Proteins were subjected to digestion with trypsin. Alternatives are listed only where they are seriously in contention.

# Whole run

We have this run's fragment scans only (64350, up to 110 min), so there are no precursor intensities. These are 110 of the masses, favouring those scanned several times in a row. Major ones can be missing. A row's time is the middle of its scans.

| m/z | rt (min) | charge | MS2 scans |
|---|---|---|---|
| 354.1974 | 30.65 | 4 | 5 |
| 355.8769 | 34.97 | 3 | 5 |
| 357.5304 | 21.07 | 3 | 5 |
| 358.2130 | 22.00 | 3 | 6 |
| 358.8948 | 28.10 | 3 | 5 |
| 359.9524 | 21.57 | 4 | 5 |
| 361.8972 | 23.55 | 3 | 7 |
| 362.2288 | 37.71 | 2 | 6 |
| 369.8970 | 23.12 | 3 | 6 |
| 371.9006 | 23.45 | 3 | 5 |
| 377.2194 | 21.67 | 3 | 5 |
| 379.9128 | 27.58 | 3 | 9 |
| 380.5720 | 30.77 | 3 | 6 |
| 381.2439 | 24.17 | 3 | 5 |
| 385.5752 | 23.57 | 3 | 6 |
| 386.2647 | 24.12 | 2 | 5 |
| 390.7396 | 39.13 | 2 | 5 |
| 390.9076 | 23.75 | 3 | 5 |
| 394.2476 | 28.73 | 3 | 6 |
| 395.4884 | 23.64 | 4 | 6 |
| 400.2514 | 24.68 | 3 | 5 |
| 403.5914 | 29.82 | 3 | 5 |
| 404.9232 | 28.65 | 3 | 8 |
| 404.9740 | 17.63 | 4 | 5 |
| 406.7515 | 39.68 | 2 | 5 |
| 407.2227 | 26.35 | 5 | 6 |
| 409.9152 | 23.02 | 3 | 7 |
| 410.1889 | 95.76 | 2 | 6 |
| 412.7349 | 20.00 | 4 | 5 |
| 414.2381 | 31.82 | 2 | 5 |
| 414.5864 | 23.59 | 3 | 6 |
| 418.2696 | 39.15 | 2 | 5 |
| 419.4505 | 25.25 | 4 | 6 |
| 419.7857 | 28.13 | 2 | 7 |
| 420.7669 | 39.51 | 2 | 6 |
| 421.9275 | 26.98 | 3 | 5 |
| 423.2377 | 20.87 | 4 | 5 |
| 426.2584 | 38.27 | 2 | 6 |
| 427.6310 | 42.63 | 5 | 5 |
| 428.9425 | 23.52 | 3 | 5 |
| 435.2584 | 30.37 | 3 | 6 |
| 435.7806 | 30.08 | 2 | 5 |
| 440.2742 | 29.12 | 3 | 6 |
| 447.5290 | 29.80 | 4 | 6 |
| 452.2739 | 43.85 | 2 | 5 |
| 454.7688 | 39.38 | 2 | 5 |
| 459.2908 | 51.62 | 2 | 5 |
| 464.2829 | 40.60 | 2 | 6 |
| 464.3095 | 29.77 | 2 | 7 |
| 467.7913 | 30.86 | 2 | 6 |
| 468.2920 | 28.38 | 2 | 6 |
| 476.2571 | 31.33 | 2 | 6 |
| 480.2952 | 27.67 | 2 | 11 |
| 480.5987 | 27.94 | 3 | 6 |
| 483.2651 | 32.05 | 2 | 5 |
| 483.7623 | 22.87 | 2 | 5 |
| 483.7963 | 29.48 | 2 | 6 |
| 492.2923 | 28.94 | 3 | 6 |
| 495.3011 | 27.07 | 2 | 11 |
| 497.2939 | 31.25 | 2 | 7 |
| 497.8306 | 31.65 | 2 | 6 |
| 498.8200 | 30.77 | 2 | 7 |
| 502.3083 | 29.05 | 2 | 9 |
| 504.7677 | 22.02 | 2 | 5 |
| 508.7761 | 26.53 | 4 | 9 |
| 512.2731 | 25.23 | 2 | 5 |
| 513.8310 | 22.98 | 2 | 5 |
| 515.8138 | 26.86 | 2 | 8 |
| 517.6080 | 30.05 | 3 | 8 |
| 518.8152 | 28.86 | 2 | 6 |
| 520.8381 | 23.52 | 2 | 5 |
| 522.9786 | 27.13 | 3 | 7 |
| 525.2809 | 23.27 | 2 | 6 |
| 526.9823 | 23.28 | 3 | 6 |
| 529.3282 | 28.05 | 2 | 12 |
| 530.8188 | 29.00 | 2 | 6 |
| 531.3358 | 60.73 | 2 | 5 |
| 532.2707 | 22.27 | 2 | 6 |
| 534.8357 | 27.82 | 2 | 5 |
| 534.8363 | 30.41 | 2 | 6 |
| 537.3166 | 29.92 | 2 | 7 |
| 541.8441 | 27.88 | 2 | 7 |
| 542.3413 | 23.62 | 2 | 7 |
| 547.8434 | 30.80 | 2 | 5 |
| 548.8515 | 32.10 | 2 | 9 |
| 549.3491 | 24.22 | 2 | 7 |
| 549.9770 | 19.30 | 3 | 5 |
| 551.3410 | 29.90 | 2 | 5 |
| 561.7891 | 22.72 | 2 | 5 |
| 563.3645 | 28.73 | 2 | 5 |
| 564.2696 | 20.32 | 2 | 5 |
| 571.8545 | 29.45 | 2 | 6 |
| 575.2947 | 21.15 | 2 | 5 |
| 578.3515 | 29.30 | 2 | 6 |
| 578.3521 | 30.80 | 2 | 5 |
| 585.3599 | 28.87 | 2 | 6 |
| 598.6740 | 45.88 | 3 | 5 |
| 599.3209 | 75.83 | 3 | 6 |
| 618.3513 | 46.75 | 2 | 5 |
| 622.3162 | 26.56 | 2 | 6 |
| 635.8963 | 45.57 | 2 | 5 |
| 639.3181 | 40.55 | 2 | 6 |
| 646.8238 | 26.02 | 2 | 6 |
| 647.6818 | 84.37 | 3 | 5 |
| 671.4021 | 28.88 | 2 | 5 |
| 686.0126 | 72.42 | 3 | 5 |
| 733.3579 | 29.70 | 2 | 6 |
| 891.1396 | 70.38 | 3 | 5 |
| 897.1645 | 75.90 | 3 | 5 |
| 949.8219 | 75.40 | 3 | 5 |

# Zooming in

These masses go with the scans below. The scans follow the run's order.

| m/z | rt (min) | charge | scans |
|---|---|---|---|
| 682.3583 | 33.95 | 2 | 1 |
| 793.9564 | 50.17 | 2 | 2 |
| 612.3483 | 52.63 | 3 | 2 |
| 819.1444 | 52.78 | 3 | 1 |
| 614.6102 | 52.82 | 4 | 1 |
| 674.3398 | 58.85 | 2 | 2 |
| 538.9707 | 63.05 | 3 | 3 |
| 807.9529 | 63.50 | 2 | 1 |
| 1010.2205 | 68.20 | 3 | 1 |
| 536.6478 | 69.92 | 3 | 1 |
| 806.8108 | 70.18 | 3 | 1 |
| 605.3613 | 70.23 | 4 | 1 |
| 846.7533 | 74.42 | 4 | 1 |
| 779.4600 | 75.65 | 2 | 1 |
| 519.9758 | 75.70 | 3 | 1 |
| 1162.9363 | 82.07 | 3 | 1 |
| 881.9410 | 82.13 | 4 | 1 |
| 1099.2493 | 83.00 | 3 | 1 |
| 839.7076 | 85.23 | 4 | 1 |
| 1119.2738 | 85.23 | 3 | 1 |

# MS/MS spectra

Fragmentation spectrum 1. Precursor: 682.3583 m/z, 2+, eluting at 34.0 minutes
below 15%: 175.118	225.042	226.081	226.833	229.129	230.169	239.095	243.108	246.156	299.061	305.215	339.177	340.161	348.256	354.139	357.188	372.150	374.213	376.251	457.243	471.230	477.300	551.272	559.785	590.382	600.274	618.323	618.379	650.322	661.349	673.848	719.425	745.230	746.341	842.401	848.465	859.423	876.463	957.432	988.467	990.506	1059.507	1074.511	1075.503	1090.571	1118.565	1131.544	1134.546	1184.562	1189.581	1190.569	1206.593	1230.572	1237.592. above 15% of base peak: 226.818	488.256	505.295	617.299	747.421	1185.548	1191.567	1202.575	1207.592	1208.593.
Interpretation: (tmtpro)-AEIEENQAR, probability 0.99
Labelled peaks: {"y1": 175.118, "y2-NH3": 229.129, "y2": 246.156, "tag ion": 305.215, "a1": 348.256, "int(ENQ-H2O)": 354.139, "y3-NH3": 357.188, "int(ENQ)": 372.150, "y3": 374.213, "b1": 376.251, "y4-NH3": 471.230, "a2": 477.300, "y4": 488.256, "b2": 505.295, "a3": 590.382, "y5-NH3": 600.274, "y5": 617.299, "b3": 618.379, "prec-NH3^2": 673.848, "a4": 719.425, "y6": 746.341, "b4": 747.421, "y7-NH3": 842.401, "a5": 848.465, "y7": 859.423, "b5": 876.463, "y8": 988.467, "b6": 990.506, "a7": 1090.571, "b7": 1118.565}

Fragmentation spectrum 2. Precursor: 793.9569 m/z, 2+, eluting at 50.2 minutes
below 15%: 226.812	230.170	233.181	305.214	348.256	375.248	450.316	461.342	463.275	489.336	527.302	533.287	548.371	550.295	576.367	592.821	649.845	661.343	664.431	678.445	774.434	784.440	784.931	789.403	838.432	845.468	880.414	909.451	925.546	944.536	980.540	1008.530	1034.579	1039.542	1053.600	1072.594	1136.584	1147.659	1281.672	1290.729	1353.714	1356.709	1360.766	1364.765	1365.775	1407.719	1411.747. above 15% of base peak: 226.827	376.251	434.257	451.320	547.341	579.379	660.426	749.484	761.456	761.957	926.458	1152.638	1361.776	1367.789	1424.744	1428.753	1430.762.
Interpretation: (tmtpro)-ALSM(ox)DAVQK(tmtpro), probability 0.99
Labelled peaks: {"tag ion": 305.214, "a1": 348.256, "y4^2": 375.248, "b1": 376.251, "y1": 451.320, "a2": 461.342, "b2": 489.336, "a3": 548.371, "b3": 576.367, "y2": 579.379, "y3": 678.445, "y4": 749.484, "prec-CH4SO^2": 761.957, "b5-CH4SO": 774.434, "b5": 838.432, "b6-CH4SO": 845.468, "b7-CH4SO": 944.536, "a7": 980.540, "b7": 1008.530, "y7-CH4SO": 1034.579, "b8-CH4SO": 1072.594, "b8": 1136.584, "y8-CH4SO": 1147.659}

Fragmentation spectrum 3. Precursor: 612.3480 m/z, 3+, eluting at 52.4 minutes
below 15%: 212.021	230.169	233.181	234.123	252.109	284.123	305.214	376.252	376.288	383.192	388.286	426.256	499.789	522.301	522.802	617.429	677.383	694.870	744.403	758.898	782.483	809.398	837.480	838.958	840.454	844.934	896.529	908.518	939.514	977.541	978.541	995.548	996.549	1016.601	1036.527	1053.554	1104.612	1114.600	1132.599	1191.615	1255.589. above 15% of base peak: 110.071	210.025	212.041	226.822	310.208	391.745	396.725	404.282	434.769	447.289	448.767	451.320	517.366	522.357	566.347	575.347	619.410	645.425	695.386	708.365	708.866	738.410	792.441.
Interpretation: (tmtpro)-VIQHNFPEDK(tmtpro), probability 0.99
Labelled peaks: {"immonium H": 110.071, "int(HN)": 252.109, "tag ion": 305.214, "a1": 376.288, "b4^2": 391.745, "y4^2": 396.725, "b1": 404.282, "b5^2": 448.767, "y1": 451.320, "b2": 517.366, "b6^2": 522.301, "b6^2 iso1": 522.802, "y2": 566.347, "a3": 617.429, "b3": 645.425, "y3-H2O": 677.383, "y3": 695.386, "b4": 782.483, "y4": 792.441, "b5": 896.529, "y5": 939.514, "y6-NH3": 1036.527, "y6": 1053.554}

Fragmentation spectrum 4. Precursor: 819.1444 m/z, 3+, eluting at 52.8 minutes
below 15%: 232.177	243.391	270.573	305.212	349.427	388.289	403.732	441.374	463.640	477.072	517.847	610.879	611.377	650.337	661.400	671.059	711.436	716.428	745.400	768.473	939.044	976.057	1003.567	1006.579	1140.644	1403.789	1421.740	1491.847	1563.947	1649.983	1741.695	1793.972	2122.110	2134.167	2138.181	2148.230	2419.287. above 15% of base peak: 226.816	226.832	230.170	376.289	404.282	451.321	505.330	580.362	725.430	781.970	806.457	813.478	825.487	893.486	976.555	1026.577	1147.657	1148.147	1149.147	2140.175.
Interpretation: (tmtpro)-VTPK(tmtpro)GETQLSPEEK(tmtpro), probability 0.99
Labelled peaks: {"tag ion": 305.212, "a1": 376.289, "y4^2": 403.732, "b1": 404.282, "y1": 451.321, "b2": 505.330, "b4^2": 517.847, "y2": 580.362, "b6^2": 610.879, "b6^2 iso1": 611.377, "b7^2": 661.400, "b8-H2O^2": 716.428, "b8^2": 725.430, "b9^2": 781.970, "y4": 806.457, "prec-NH3^3": 813.478, "b10^2": 825.487, "y5": 893.486, "y12^2": 976.057, "y6": 1006.579, "y13^2": 1026.577, "y10": 1421.740, "b10": 1649.983}

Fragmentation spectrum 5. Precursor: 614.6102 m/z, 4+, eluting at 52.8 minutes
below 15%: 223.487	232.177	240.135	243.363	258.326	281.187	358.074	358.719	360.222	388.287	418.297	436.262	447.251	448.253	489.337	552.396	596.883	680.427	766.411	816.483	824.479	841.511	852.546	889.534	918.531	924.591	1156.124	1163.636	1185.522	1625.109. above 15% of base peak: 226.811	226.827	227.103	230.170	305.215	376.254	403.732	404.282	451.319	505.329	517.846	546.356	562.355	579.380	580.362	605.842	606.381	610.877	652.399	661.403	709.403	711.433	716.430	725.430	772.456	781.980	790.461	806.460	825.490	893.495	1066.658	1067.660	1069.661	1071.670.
Same neutral mass as scan 4, in a different charge state and at about the same time. Recurring here: scan 4's b8^2, b9^2, b10^2, y1, y2, y4, y4^2 and y5.
Interpretation: (tmtpro)-VTPK(tmtpro)GETQLSPEEK(tmtpro), probability 0.99
Labelled peaks: {"int(PE)": 227.103, "tag ion": 305.215, "y4^2": 403.732, "b1": 404.282, "y5^2": 447.251, "y1": 451.319, "b2": 505.329, "b4^2": 517.846, "b5^2": 546.356, "y2-H2O": 562.355, "y2": 580.362, "b6^2": 610.877, "b7-H2O^2": 652.399, "b7^2": 661.403, "y3": 709.403, "b8-H2O^2": 716.430, "b8^2": 725.430, "b9^2": 781.980, "y4": 806.460, "b10-H2O^2": 816.483, "b10^2": 825.490, "y5": 893.495}

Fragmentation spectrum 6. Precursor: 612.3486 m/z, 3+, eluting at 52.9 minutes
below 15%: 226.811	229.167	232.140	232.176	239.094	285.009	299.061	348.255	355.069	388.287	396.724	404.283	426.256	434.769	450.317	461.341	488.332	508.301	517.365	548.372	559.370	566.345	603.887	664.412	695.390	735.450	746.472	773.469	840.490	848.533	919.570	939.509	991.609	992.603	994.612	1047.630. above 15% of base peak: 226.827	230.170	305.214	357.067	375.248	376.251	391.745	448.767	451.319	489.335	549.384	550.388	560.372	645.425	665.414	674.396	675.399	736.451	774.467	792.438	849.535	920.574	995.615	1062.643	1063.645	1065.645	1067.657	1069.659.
Same precursor as scan 3. Shared peaks include that scan's b4^2, b5^2, y1, y2, y3, y4, y4^2 and y5.
Interpretation: (tmtpro)-VIQHNFPEDK(tmtpro), probability 0.90
Labelled peaks: {"tag ion": 305.214, "b4^2": 391.745, "y4^2": 396.724, "b1": 404.283, "b5^2": 448.767, "y1": 451.319, "b2": 517.365, "y2": 566.345, "b3": 645.425, "y3": 695.390, "y4": 792.438, "y5": 939.509}

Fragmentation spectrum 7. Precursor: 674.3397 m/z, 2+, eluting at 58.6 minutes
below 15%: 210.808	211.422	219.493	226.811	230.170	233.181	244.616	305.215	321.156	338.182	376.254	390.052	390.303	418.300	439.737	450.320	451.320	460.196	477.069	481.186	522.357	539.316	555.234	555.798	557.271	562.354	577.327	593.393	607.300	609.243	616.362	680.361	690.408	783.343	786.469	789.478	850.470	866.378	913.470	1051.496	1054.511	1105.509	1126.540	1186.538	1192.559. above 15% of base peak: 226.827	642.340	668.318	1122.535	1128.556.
Interpretation: (tmtpro)-LM(ox)DLGC(cam)YR, probability 0.99
Labelled peaks: {"tag ion": 305.215, "y2-NH3": 321.156, "y2": 338.182, "a1": 390.303, "b1": 418.300, "y3-NH3": 481.186, "y4": 555.234, "b3-CH4SO": 616.362, "prec-CH4SO^2": 642.340, "y5": 668.318, "b3": 680.361, "y6": 783.343, "b5-CH4SO": 786.469, "b5": 850.470, "y7-CH4SO": 866.378}

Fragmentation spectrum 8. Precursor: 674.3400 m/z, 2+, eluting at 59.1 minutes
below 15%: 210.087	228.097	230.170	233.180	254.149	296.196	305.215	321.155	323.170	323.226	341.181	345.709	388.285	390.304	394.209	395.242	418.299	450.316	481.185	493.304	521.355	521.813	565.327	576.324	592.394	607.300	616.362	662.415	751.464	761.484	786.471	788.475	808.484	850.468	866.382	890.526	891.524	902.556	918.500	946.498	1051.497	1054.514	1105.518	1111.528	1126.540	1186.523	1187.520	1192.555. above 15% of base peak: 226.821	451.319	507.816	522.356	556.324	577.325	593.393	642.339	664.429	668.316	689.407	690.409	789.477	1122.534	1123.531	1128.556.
The same precursor as scan 7 and at about the same time. The peaks in common include that scan's b1, b5 and y5.
Interpretation: (tmtpro)-LM(ox)DLGC(cam)YR, probability 0.90
Labelled peaks: {"tag ion": 305.215, "y2-NH3": 321.155, "a1": 390.304, "b1": 418.299, "y3-NH3": 481.185, "b2": 565.327, "b3-CH4SO": 616.362, "prec-CH4SO^2": 642.339, "y5": 668.316, "b5-CH4SO": 786.471, "b5": 850.468, "y7-CH4SO": 866.382, "b6-CH4SO": 946.498}

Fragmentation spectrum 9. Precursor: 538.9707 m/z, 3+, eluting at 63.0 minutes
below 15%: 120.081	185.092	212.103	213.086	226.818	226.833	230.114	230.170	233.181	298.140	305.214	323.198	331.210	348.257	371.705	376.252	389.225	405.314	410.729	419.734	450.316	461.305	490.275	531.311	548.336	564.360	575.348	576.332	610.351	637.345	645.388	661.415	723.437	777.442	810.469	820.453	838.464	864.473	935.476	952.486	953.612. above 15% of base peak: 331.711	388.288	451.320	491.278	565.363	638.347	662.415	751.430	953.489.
Interpretation: (tmtpro)-ADFLSDPNK(tmtpro), probability 0.99
Labelled peaks: {"immonium F": 120.081, "int(DP-CO)": 185.092, "int(PN)": 212.103, "int(DP)": 213.086, "tag ion": 305.214, "y3-NH3^2": 323.198, "y3^2": 331.711, "a1": 348.257, "b1": 376.252, "y4^2": 389.225, "y1": 451.320, "b2": 491.278, "y2-NH3": 548.336, "y2": 565.363, "a3": 610.351, "b3": 638.347, "y3-NH3": 645.388, "y3": 662.415, "a4": 723.437, "b4": 751.430, "y4": 777.442, "a5": 810.469, "b5-H2O": 820.453, "b5": 838.464, "y5": 864.473, "b6-H2O": 935.476, "b6": 953.489}

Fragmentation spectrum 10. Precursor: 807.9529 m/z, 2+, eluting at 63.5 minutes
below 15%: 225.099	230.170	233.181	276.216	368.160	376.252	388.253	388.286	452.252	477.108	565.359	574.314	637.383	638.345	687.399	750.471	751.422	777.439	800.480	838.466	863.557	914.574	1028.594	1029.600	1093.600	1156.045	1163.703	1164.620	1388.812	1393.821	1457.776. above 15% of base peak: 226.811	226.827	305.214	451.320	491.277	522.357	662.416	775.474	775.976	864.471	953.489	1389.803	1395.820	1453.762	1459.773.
The same neutral mass as scan 9, at another charge and at about the same time. Recurring here: scan 9's b4, b5, b6, y1, y2, y3, y4 and y5.
Interpretation: (tmtpro)-ADFLSDPNK(tmtpro), probability 0.99
Labelled peaks: {"tag ion": 305.214, "b1": 376.252, "y1": 451.320, "b2": 491.277, "y2": 565.359, "b3": 638.345, "y3": 662.416, "b4": 751.422, "y4": 777.439, "b5": 838.466, "y5": 864.471, "b6": 953.489}

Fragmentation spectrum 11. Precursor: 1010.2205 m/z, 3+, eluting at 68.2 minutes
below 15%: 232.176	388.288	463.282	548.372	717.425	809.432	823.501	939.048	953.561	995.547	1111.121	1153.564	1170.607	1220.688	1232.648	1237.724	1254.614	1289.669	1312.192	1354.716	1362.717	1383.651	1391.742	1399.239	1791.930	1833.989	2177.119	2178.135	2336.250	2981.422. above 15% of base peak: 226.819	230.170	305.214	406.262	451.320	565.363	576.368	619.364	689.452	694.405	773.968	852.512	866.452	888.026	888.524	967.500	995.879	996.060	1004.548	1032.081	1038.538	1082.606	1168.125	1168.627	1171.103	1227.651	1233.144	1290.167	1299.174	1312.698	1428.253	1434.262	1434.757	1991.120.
Interpretation: (tmtpro)-TGLLYTQRPVIVETDATGDENK(tmtpro), probability 0.99
Labelled peaks: {"tag ion": 305.214, "b1": 406.262, "y1": 451.320, "b2": 463.282, "a3": 548.372, "y2": 565.363, "b3": 576.368, "b8^2": 619.364, "b4": 689.452, "y3": 694.405, "b10^2": 717.425, "b11^2": 773.968, "y4": 809.432, "b12^2": 823.501, "b5": 852.512, "y5": 866.452, "b13^2": 888.026, "b13^2 iso1": 888.524, "b6": 953.561, "y6": 967.500, "b15^2": 996.060, "prec-NH3^3": 1004.548, "y7": 1038.538, "y8": 1153.564, "b19^2": 1168.125, "b19^2 iso1": 1168.627, "y18^2": 1170.607, "y18^2 iso1": 1171.103, "b8-NH3": 1220.688, "b20^2": 1232.648, "b20^2 iso1": 1233.144, "b8": 1237.724, "y9": 1254.614, "b21^2": 1289.669, "y21^2": 1312.192, "y21^2 iso1": 1312.698, "y10": 1383.651, "y14": 1791.930, "b15": 1991.120, "y17": 2177.119, "y17 iso1": 2178.135}

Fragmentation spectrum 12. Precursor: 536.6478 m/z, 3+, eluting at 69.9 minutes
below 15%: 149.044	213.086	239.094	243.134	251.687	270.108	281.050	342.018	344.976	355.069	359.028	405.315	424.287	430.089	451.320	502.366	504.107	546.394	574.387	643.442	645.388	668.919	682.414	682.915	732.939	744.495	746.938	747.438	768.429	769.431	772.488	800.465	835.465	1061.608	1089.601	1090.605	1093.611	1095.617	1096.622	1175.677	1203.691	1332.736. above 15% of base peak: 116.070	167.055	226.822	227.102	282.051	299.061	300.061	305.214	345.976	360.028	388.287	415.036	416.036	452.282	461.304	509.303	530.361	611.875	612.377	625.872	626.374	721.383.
Interpretation: (tmtpro)-FGPDPK(tmtpro)LEP, probability 0.99
Labelled peaks: {"y1": 116.070, "y2-H2O": 227.102, "int(GPD)": 270.108, "tag ion": 305.214, "a1": 424.287, "b1": 452.282, "b2": 509.303, "b6^2": 625.872, "b6^2 iso1": 626.374, "int(PK(tmtpro)L)": 643.442, "int(DPK(tmtpro))": 645.388, "b7^2": 682.414, "b7^2 iso1": 682.915, "b4": 721.383, "b8^2": 746.938, "y4-H2O": 772.488}

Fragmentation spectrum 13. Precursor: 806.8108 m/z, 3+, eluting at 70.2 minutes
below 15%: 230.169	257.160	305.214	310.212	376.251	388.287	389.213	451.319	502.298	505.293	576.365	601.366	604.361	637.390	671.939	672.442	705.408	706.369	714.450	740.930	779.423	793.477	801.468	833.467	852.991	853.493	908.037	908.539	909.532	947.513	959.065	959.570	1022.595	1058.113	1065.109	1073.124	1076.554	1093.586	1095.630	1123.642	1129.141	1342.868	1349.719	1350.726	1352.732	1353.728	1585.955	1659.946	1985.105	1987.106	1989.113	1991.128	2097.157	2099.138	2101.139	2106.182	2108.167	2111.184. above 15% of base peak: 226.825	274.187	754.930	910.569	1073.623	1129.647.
Interpretation: (tmtpro)-AEVTQNEK(tmtpro)PVIVLDVR, probability 0.99
Labelled peaks: {"y2-NH3": 257.160, "y2": 274.187, "tag ion": 305.214, "int(PVI)": 310.212, "b1": 376.251, "y3": 389.213, "y4": 502.298, "b2": 505.293, "a3": 576.365, "y5": 601.366, "b3": 604.361, "int(PVIVLD)": 637.390, "y9^2": 671.939, "y9^2 iso1": 672.442, "b4": 705.408, "y6": 714.450, "b8^2": 754.930, "y11^2": 793.477, "b5": 833.467, "b10^2": 852.991, "b10^2 iso1": 853.493, "y13^2": 908.037, "y13^2 iso1": 908.539, "b11^2": 909.532, "y8": 910.569, "b6": 947.513, "b12^2": 959.065, "b12^2 iso1": 959.570, "b14^2": 1073.124, "b14^2 iso1": 1073.623, "b7": 1076.554, "y9": 1342.868, "y11": 1585.955}

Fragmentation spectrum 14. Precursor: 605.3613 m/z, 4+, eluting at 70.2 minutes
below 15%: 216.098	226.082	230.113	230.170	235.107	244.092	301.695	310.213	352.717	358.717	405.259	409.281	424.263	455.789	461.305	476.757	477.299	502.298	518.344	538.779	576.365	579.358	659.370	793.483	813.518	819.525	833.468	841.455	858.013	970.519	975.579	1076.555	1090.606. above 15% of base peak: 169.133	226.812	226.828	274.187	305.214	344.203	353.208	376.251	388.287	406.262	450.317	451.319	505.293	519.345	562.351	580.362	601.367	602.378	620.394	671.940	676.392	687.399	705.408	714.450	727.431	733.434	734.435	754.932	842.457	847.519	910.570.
The same neutral mass as scan 13, at another charge and at about the same time. Shared peaks include scan 13's b8^2, y2, y4, y5, y6, y8, y9^2 and y11^2.
Interpretation: (tmtpro)-AEVTQNEK(tmtpro)PVIVLDVR, probability 0.99
Labelled peaks: {"y2": 274.187, "tag ion": 305.214, "int(PVI)": 310.213, "b1": 376.251, "int(PVIV)": 409.281, "y8^2": 455.789, "a2": 477.299, "y4": 502.298, "b2": 505.293, "a3": 576.365, "y5": 601.367, "y9^2": 671.940, "int(NEK(tmtpro))": 676.392, "b4-H2O": 687.399, "b4": 705.408, "y6": 714.450, "b8^2": 754.932, "y11^2": 793.483, "y7": 813.518, "b5": 833.468, "y8": 910.570, "b7": 1076.555}
Probable co-eluting peptide: (tmtpro)-TITNLQDFEK(tmtpro) (3+), giving y1 451.319, b2 519.345, y2 580.362, b3 620.394, y3 727.431, b4 734.435, y4 842.457, b5 847.519, y5 970.519, b6 975.579, b7 1090.606

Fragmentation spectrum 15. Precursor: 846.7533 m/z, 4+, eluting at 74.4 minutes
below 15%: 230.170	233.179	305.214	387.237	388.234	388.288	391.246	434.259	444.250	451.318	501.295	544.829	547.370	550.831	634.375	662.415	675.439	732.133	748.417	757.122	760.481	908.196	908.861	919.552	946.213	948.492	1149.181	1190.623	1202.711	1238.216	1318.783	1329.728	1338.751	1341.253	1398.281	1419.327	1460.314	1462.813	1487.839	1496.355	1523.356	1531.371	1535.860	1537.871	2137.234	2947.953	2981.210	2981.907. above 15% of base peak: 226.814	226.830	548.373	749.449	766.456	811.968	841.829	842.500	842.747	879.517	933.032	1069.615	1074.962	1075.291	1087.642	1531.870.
Interpretation: (tmtpro)-ESLNAELEK(tmtpro)IEK(tmtpro)PAGISNPK(tmtpro), probability 0.99
Labelled peaks: {"tag ion": 305.214, "b1": 434.259, "y1": 451.318, "y2": 548.373, "b3": 634.375, "y3": 662.415, "int(LEK(tmtpro))": 675.439, "y12^3": 732.133, "b4": 748.417, "y4": 749.449, "y9^2": 760.481, "b12^3": 766.456, "b9^2": 811.968, "prec-NH3^4": 842.500, "prec-NH3^4 iso1": 842.747, "b17^3": 908.196, "y6": 919.552, "b11^2": 933.032, "b18^3": 946.213, "b6": 948.492, "y8": 1087.642, "b12^2": 1149.181, "b8": 1190.623, "y16^2": 1318.783}

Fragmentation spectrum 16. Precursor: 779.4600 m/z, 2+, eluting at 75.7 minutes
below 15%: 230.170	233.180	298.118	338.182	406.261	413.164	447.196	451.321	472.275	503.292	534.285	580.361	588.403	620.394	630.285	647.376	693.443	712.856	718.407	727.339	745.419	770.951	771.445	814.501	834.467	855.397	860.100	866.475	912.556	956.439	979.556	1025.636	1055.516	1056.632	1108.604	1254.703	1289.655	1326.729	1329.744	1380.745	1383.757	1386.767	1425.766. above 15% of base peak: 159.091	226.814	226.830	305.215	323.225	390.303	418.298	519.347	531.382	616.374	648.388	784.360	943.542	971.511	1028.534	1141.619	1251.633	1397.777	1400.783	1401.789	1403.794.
Interpretation: (tmtpro)-NDLAFLEK(tmtpro), probability 0.90
Labelled peaks: {"tag ion": 305.215, "y1": 451.321, "b2": 534.285, "y2": 580.361, "b3": 647.376, "y3": 693.443, "b4": 718.407, "prec-NH3^2": 770.951}

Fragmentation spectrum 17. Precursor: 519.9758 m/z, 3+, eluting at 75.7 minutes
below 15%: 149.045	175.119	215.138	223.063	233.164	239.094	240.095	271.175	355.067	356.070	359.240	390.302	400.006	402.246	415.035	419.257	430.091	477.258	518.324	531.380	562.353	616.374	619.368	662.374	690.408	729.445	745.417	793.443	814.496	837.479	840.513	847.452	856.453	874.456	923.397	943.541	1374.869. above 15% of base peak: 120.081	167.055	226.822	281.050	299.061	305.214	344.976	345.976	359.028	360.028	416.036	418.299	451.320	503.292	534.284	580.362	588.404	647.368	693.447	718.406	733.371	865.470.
Same neutral mass as scan 16, in a different charge state and at about the same time. The peaks in common include that scan's b2, b3, b4, y1, y2 and y3.
Interpretation: (tmtpro)-NDLAFLEK(tmtpro), probability 0.99
Labelled peaks: {"immonium F": 120.081, "tag ion": 305.214, "b1": 419.257, "y1": 451.320, "b2": 534.284, "y2-H2O": 562.353, "y2": 580.362, "a3": 619.368, "b3": 647.368, "a4": 690.408, "y3": 693.447, "b4": 718.406, "a5": 837.479, "y4": 840.513, "b5": 865.470}

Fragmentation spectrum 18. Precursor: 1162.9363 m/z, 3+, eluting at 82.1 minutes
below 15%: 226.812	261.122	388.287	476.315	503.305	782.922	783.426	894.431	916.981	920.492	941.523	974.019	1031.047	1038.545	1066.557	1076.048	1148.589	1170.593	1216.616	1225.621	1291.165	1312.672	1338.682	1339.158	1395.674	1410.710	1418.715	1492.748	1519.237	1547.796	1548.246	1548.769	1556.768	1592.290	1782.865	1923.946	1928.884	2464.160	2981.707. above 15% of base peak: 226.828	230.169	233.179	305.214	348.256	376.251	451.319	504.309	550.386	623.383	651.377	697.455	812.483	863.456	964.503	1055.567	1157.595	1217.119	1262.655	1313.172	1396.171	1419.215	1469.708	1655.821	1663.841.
Interpretation: (tmtpro)-AQFPDTPYIARPGNINAWDNEDFVK(tmtpro), probability 0.99
Labelled peaks: {"int(PY)": 261.122, "tag ion": 305.214, "a1": 348.256, "b1": 376.251, "y1": 451.319, "a2": 476.315, "b2": 504.309, "y2": 550.386, "a3": 623.383, "b3": 651.377, "y3": 697.455, "b11^2": 782.922, "b11^2 iso1": 783.426, "y4": 812.483, "b5": 863.456, "b14^2": 916.981, "y5": 941.523, "b6": 964.503, "y6-NH3": 1038.545, "y6": 1055.567, "y7": 1170.593, "b19^2": 1216.616, "y20^2": 1312.672, "b22^2": 1395.674, "y22^2": 1418.715}

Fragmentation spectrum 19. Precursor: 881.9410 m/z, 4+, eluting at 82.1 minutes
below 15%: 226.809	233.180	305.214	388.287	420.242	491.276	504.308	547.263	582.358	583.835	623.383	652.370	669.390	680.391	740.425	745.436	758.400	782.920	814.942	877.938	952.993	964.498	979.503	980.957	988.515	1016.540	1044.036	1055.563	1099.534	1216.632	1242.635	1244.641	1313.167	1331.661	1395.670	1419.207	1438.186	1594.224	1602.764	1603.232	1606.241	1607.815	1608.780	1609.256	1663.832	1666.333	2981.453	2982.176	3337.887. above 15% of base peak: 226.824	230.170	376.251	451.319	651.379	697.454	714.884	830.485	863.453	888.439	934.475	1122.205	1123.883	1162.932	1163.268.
Interpretation: (tmtpro)-AQFPDTPYIARPGNINAWDNEDFVK(tmtpro) plus a calcium ion in place of two protons (+37.947 Da), site not determined, probability 0.40 / other, probability 0.60
Labelled peaks: {"tag ion": 305.214, "b1": 376.251, "y1": 451.319, "b2": 504.308, "y6^2": 547.263, "a3": 623.383, "b3": 651.379, "y3": 697.454, "b11^2": 782.920, "b5": 863.453, "b6": 964.498, "y14^2": 980.957, "b19^2": 1216.632, "y20^2": 1331.661}

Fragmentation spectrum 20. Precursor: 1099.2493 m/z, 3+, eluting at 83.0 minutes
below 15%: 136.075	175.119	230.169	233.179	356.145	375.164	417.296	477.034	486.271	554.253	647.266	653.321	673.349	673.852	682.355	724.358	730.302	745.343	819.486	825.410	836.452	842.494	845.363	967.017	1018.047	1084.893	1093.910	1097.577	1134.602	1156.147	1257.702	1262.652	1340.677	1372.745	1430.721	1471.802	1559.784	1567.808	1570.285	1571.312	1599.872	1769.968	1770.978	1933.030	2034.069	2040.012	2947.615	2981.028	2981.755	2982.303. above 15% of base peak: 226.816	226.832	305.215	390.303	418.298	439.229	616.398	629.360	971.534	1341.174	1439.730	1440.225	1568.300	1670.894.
Interpretation: (tmtpro)-LPTPEEYQTYVAQVDK(tmtpro)TAVDTYR, probability 0.99
Labelled peaks: {"immonium Y": 136.075, "y1": 175.119, "tag ion": 305.215, "int(PEE)": 356.145, "a1": 390.303, "b1": 418.298, "y3": 439.229, "y4": 554.253, "b3": 616.398, "y8^2": 629.360, "int(PEEYQ)": 647.266, "y5": 653.321, "y6": 724.358, "y7": 825.410, "b5": 842.494, "y14^2": 967.017, "b6": 971.534, "b7": 1134.602, "y8": 1257.702, "b8": 1262.652, "y20^2": 1340.677, "y9": 1372.745, "y22-H2O^2": 1430.721, "y22^2": 1439.730, "y22^2 iso1": 1440.225, "y10": 1471.802, "y11": 1599.872, "y12": 1670.894, "y13": 1769.968, "y13 iso1": 1770.978, "y14": 1933.030, "y15": 2034.069}

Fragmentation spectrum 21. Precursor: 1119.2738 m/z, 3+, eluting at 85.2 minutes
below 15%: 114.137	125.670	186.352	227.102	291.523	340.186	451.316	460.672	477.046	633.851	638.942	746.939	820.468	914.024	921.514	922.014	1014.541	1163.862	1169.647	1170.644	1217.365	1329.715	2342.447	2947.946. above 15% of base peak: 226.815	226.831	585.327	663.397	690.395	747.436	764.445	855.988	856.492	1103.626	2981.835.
Interpretation: (tmtpro)-DMAK(tmtpro)DPIIFAMANPEPEITPDK(tmtpro), probability 0.99
Labelled peaks: {"int(PEI)": 340.186, "y1": 451.316, "b5^2": 585.327, "b6^2": 633.851, "y3": 663.397, "b7^2": 690.395, "b8^2": 746.939, "b8^2 iso1": 747.436, "y4": 764.445, "b9^2": 820.468, "b10^2": 855.988, "b10^2 iso1": 856.492, "b11^2": 921.514, "b11^2 iso1": 922.014, "y7": 1103.626, "b5": 1169.647, "b5 iso1": 1170.644, "y9": 1329.715}

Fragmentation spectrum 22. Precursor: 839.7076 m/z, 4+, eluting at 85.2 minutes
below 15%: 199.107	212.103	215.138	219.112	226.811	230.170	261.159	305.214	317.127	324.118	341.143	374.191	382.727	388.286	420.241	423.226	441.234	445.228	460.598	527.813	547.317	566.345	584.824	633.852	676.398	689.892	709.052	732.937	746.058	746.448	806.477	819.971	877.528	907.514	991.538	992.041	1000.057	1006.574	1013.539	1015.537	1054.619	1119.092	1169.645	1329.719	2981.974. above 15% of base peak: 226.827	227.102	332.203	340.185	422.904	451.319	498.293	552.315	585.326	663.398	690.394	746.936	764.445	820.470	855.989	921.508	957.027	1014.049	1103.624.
Same neutral mass as scan 21, at another charge and at about the same time. Recurring here: that scan's b9^2, b10^2, b11^2, y1, y3, y4, y7 and y9.
Interpretation: (tmtpro)-DMAK(tmtpro)DPIIFAMANPEPEITPDK(tmtpro), probability 0.99
Labelled peaks: {"int(TP)": 199.107, "int(NP)": 212.103, "int(IT)": 215.138, "int(FA)": 219.112, "int(PE)": 227.102, "int(IF)": 261.159, "tag ion": 305.214, "int(MAN)": 317.127, "y3^2": 332.203, "int(PEI)": 340.185, "int(NPE)": 341.143, "y4^2": 382.727, "b1": 420.241, "int(PEIT)": 441.234, "y1": 451.319, "b4^2": 527.813, "y7^2": 552.315, "y2": 566.345, "b5^2": 585.326, "b6^2": 633.852, "y3": 663.398, "b7^2": 690.394, "b8^2": 746.936, "y4": 764.445, "b9^2": 820.470, "b10^2": 855.989, "y5": 877.528, "b11^2": 921.508, "b12^2": 957.027, "y6": 1006.574, "b13^2": 1014.049, "b4": 1054.619, "y7": 1103.624, "b5": 1169.645, "y9": 1329.719}

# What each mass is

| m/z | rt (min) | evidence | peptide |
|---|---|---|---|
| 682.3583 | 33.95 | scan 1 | (tmtpro)-AEIEENQAR |
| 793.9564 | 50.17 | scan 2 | (tmtpro)-ALSM(ox)DAVQK(tmtpro) |
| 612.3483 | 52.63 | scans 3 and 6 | (tmtpro)-VIQHNFPEDK(tmtpro) |
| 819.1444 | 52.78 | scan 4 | (tmtpro)-VTPK(tmtpro)GETQLSPEEK(tmtpro) |
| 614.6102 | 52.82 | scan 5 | (tmtpro)-VTPK(tmtpro)GETQLSPEEK(tmtpro) |
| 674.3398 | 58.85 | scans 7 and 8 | (tmtpro)-LM(ox)DLGC(cam)YR |
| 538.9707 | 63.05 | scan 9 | (tmtpro)-ADFLSDPNK(tmtpro) |
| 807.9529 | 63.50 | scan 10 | (tmtpro)-ADFLSDPNK(tmtpro) |
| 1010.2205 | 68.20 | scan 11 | (tmtpro)-TGLLYTQRPVIVETDATGDENK(tmtpro) |
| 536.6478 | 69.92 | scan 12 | (tmtpro)-FGPDPK(tmtpro)LEP |
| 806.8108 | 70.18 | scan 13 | (tmtpro)-AEVTQNEK(tmtpro)PVIVLDVR |
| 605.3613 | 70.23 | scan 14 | (tmtpro)-AEVTQNEK(tmtpro)PVIVLDVR |
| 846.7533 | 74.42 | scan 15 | (tmtpro)-ESLNAELEK(tmtpro)IEK(tmtpro)PAGISNPK(tmtpro) |
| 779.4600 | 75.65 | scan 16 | (tmtpro)-NDLAFLEK(tmtpro) |
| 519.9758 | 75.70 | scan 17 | (tmtpro)-NDLAFLEK(tmtpro) |
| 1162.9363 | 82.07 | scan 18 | (tmtpro)-AQFPDTPYIARPGNINAWDNEDFVK(tmtpro) |
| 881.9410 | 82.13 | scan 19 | (tmtpro)-AQFPDTPYIARPGNINAWDNEDFVK(tmtpro) with a calcium ion in place of two protons (+37.947 Da) (unlocalised) (only a guess) |
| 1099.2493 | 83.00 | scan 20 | (tmtpro)-LPTPEEYQTYVAQVDK(tmtpro)TAVDTYR |
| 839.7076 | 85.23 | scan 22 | (tmtpro)-DMAK(tmtpro)DPIIFAMANPEPEITPDK(tmtpro) |
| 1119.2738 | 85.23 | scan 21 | (tmtpro)-DMAK(tmtpro)DPIIFAMANPEPEITPDK(tmtpro) |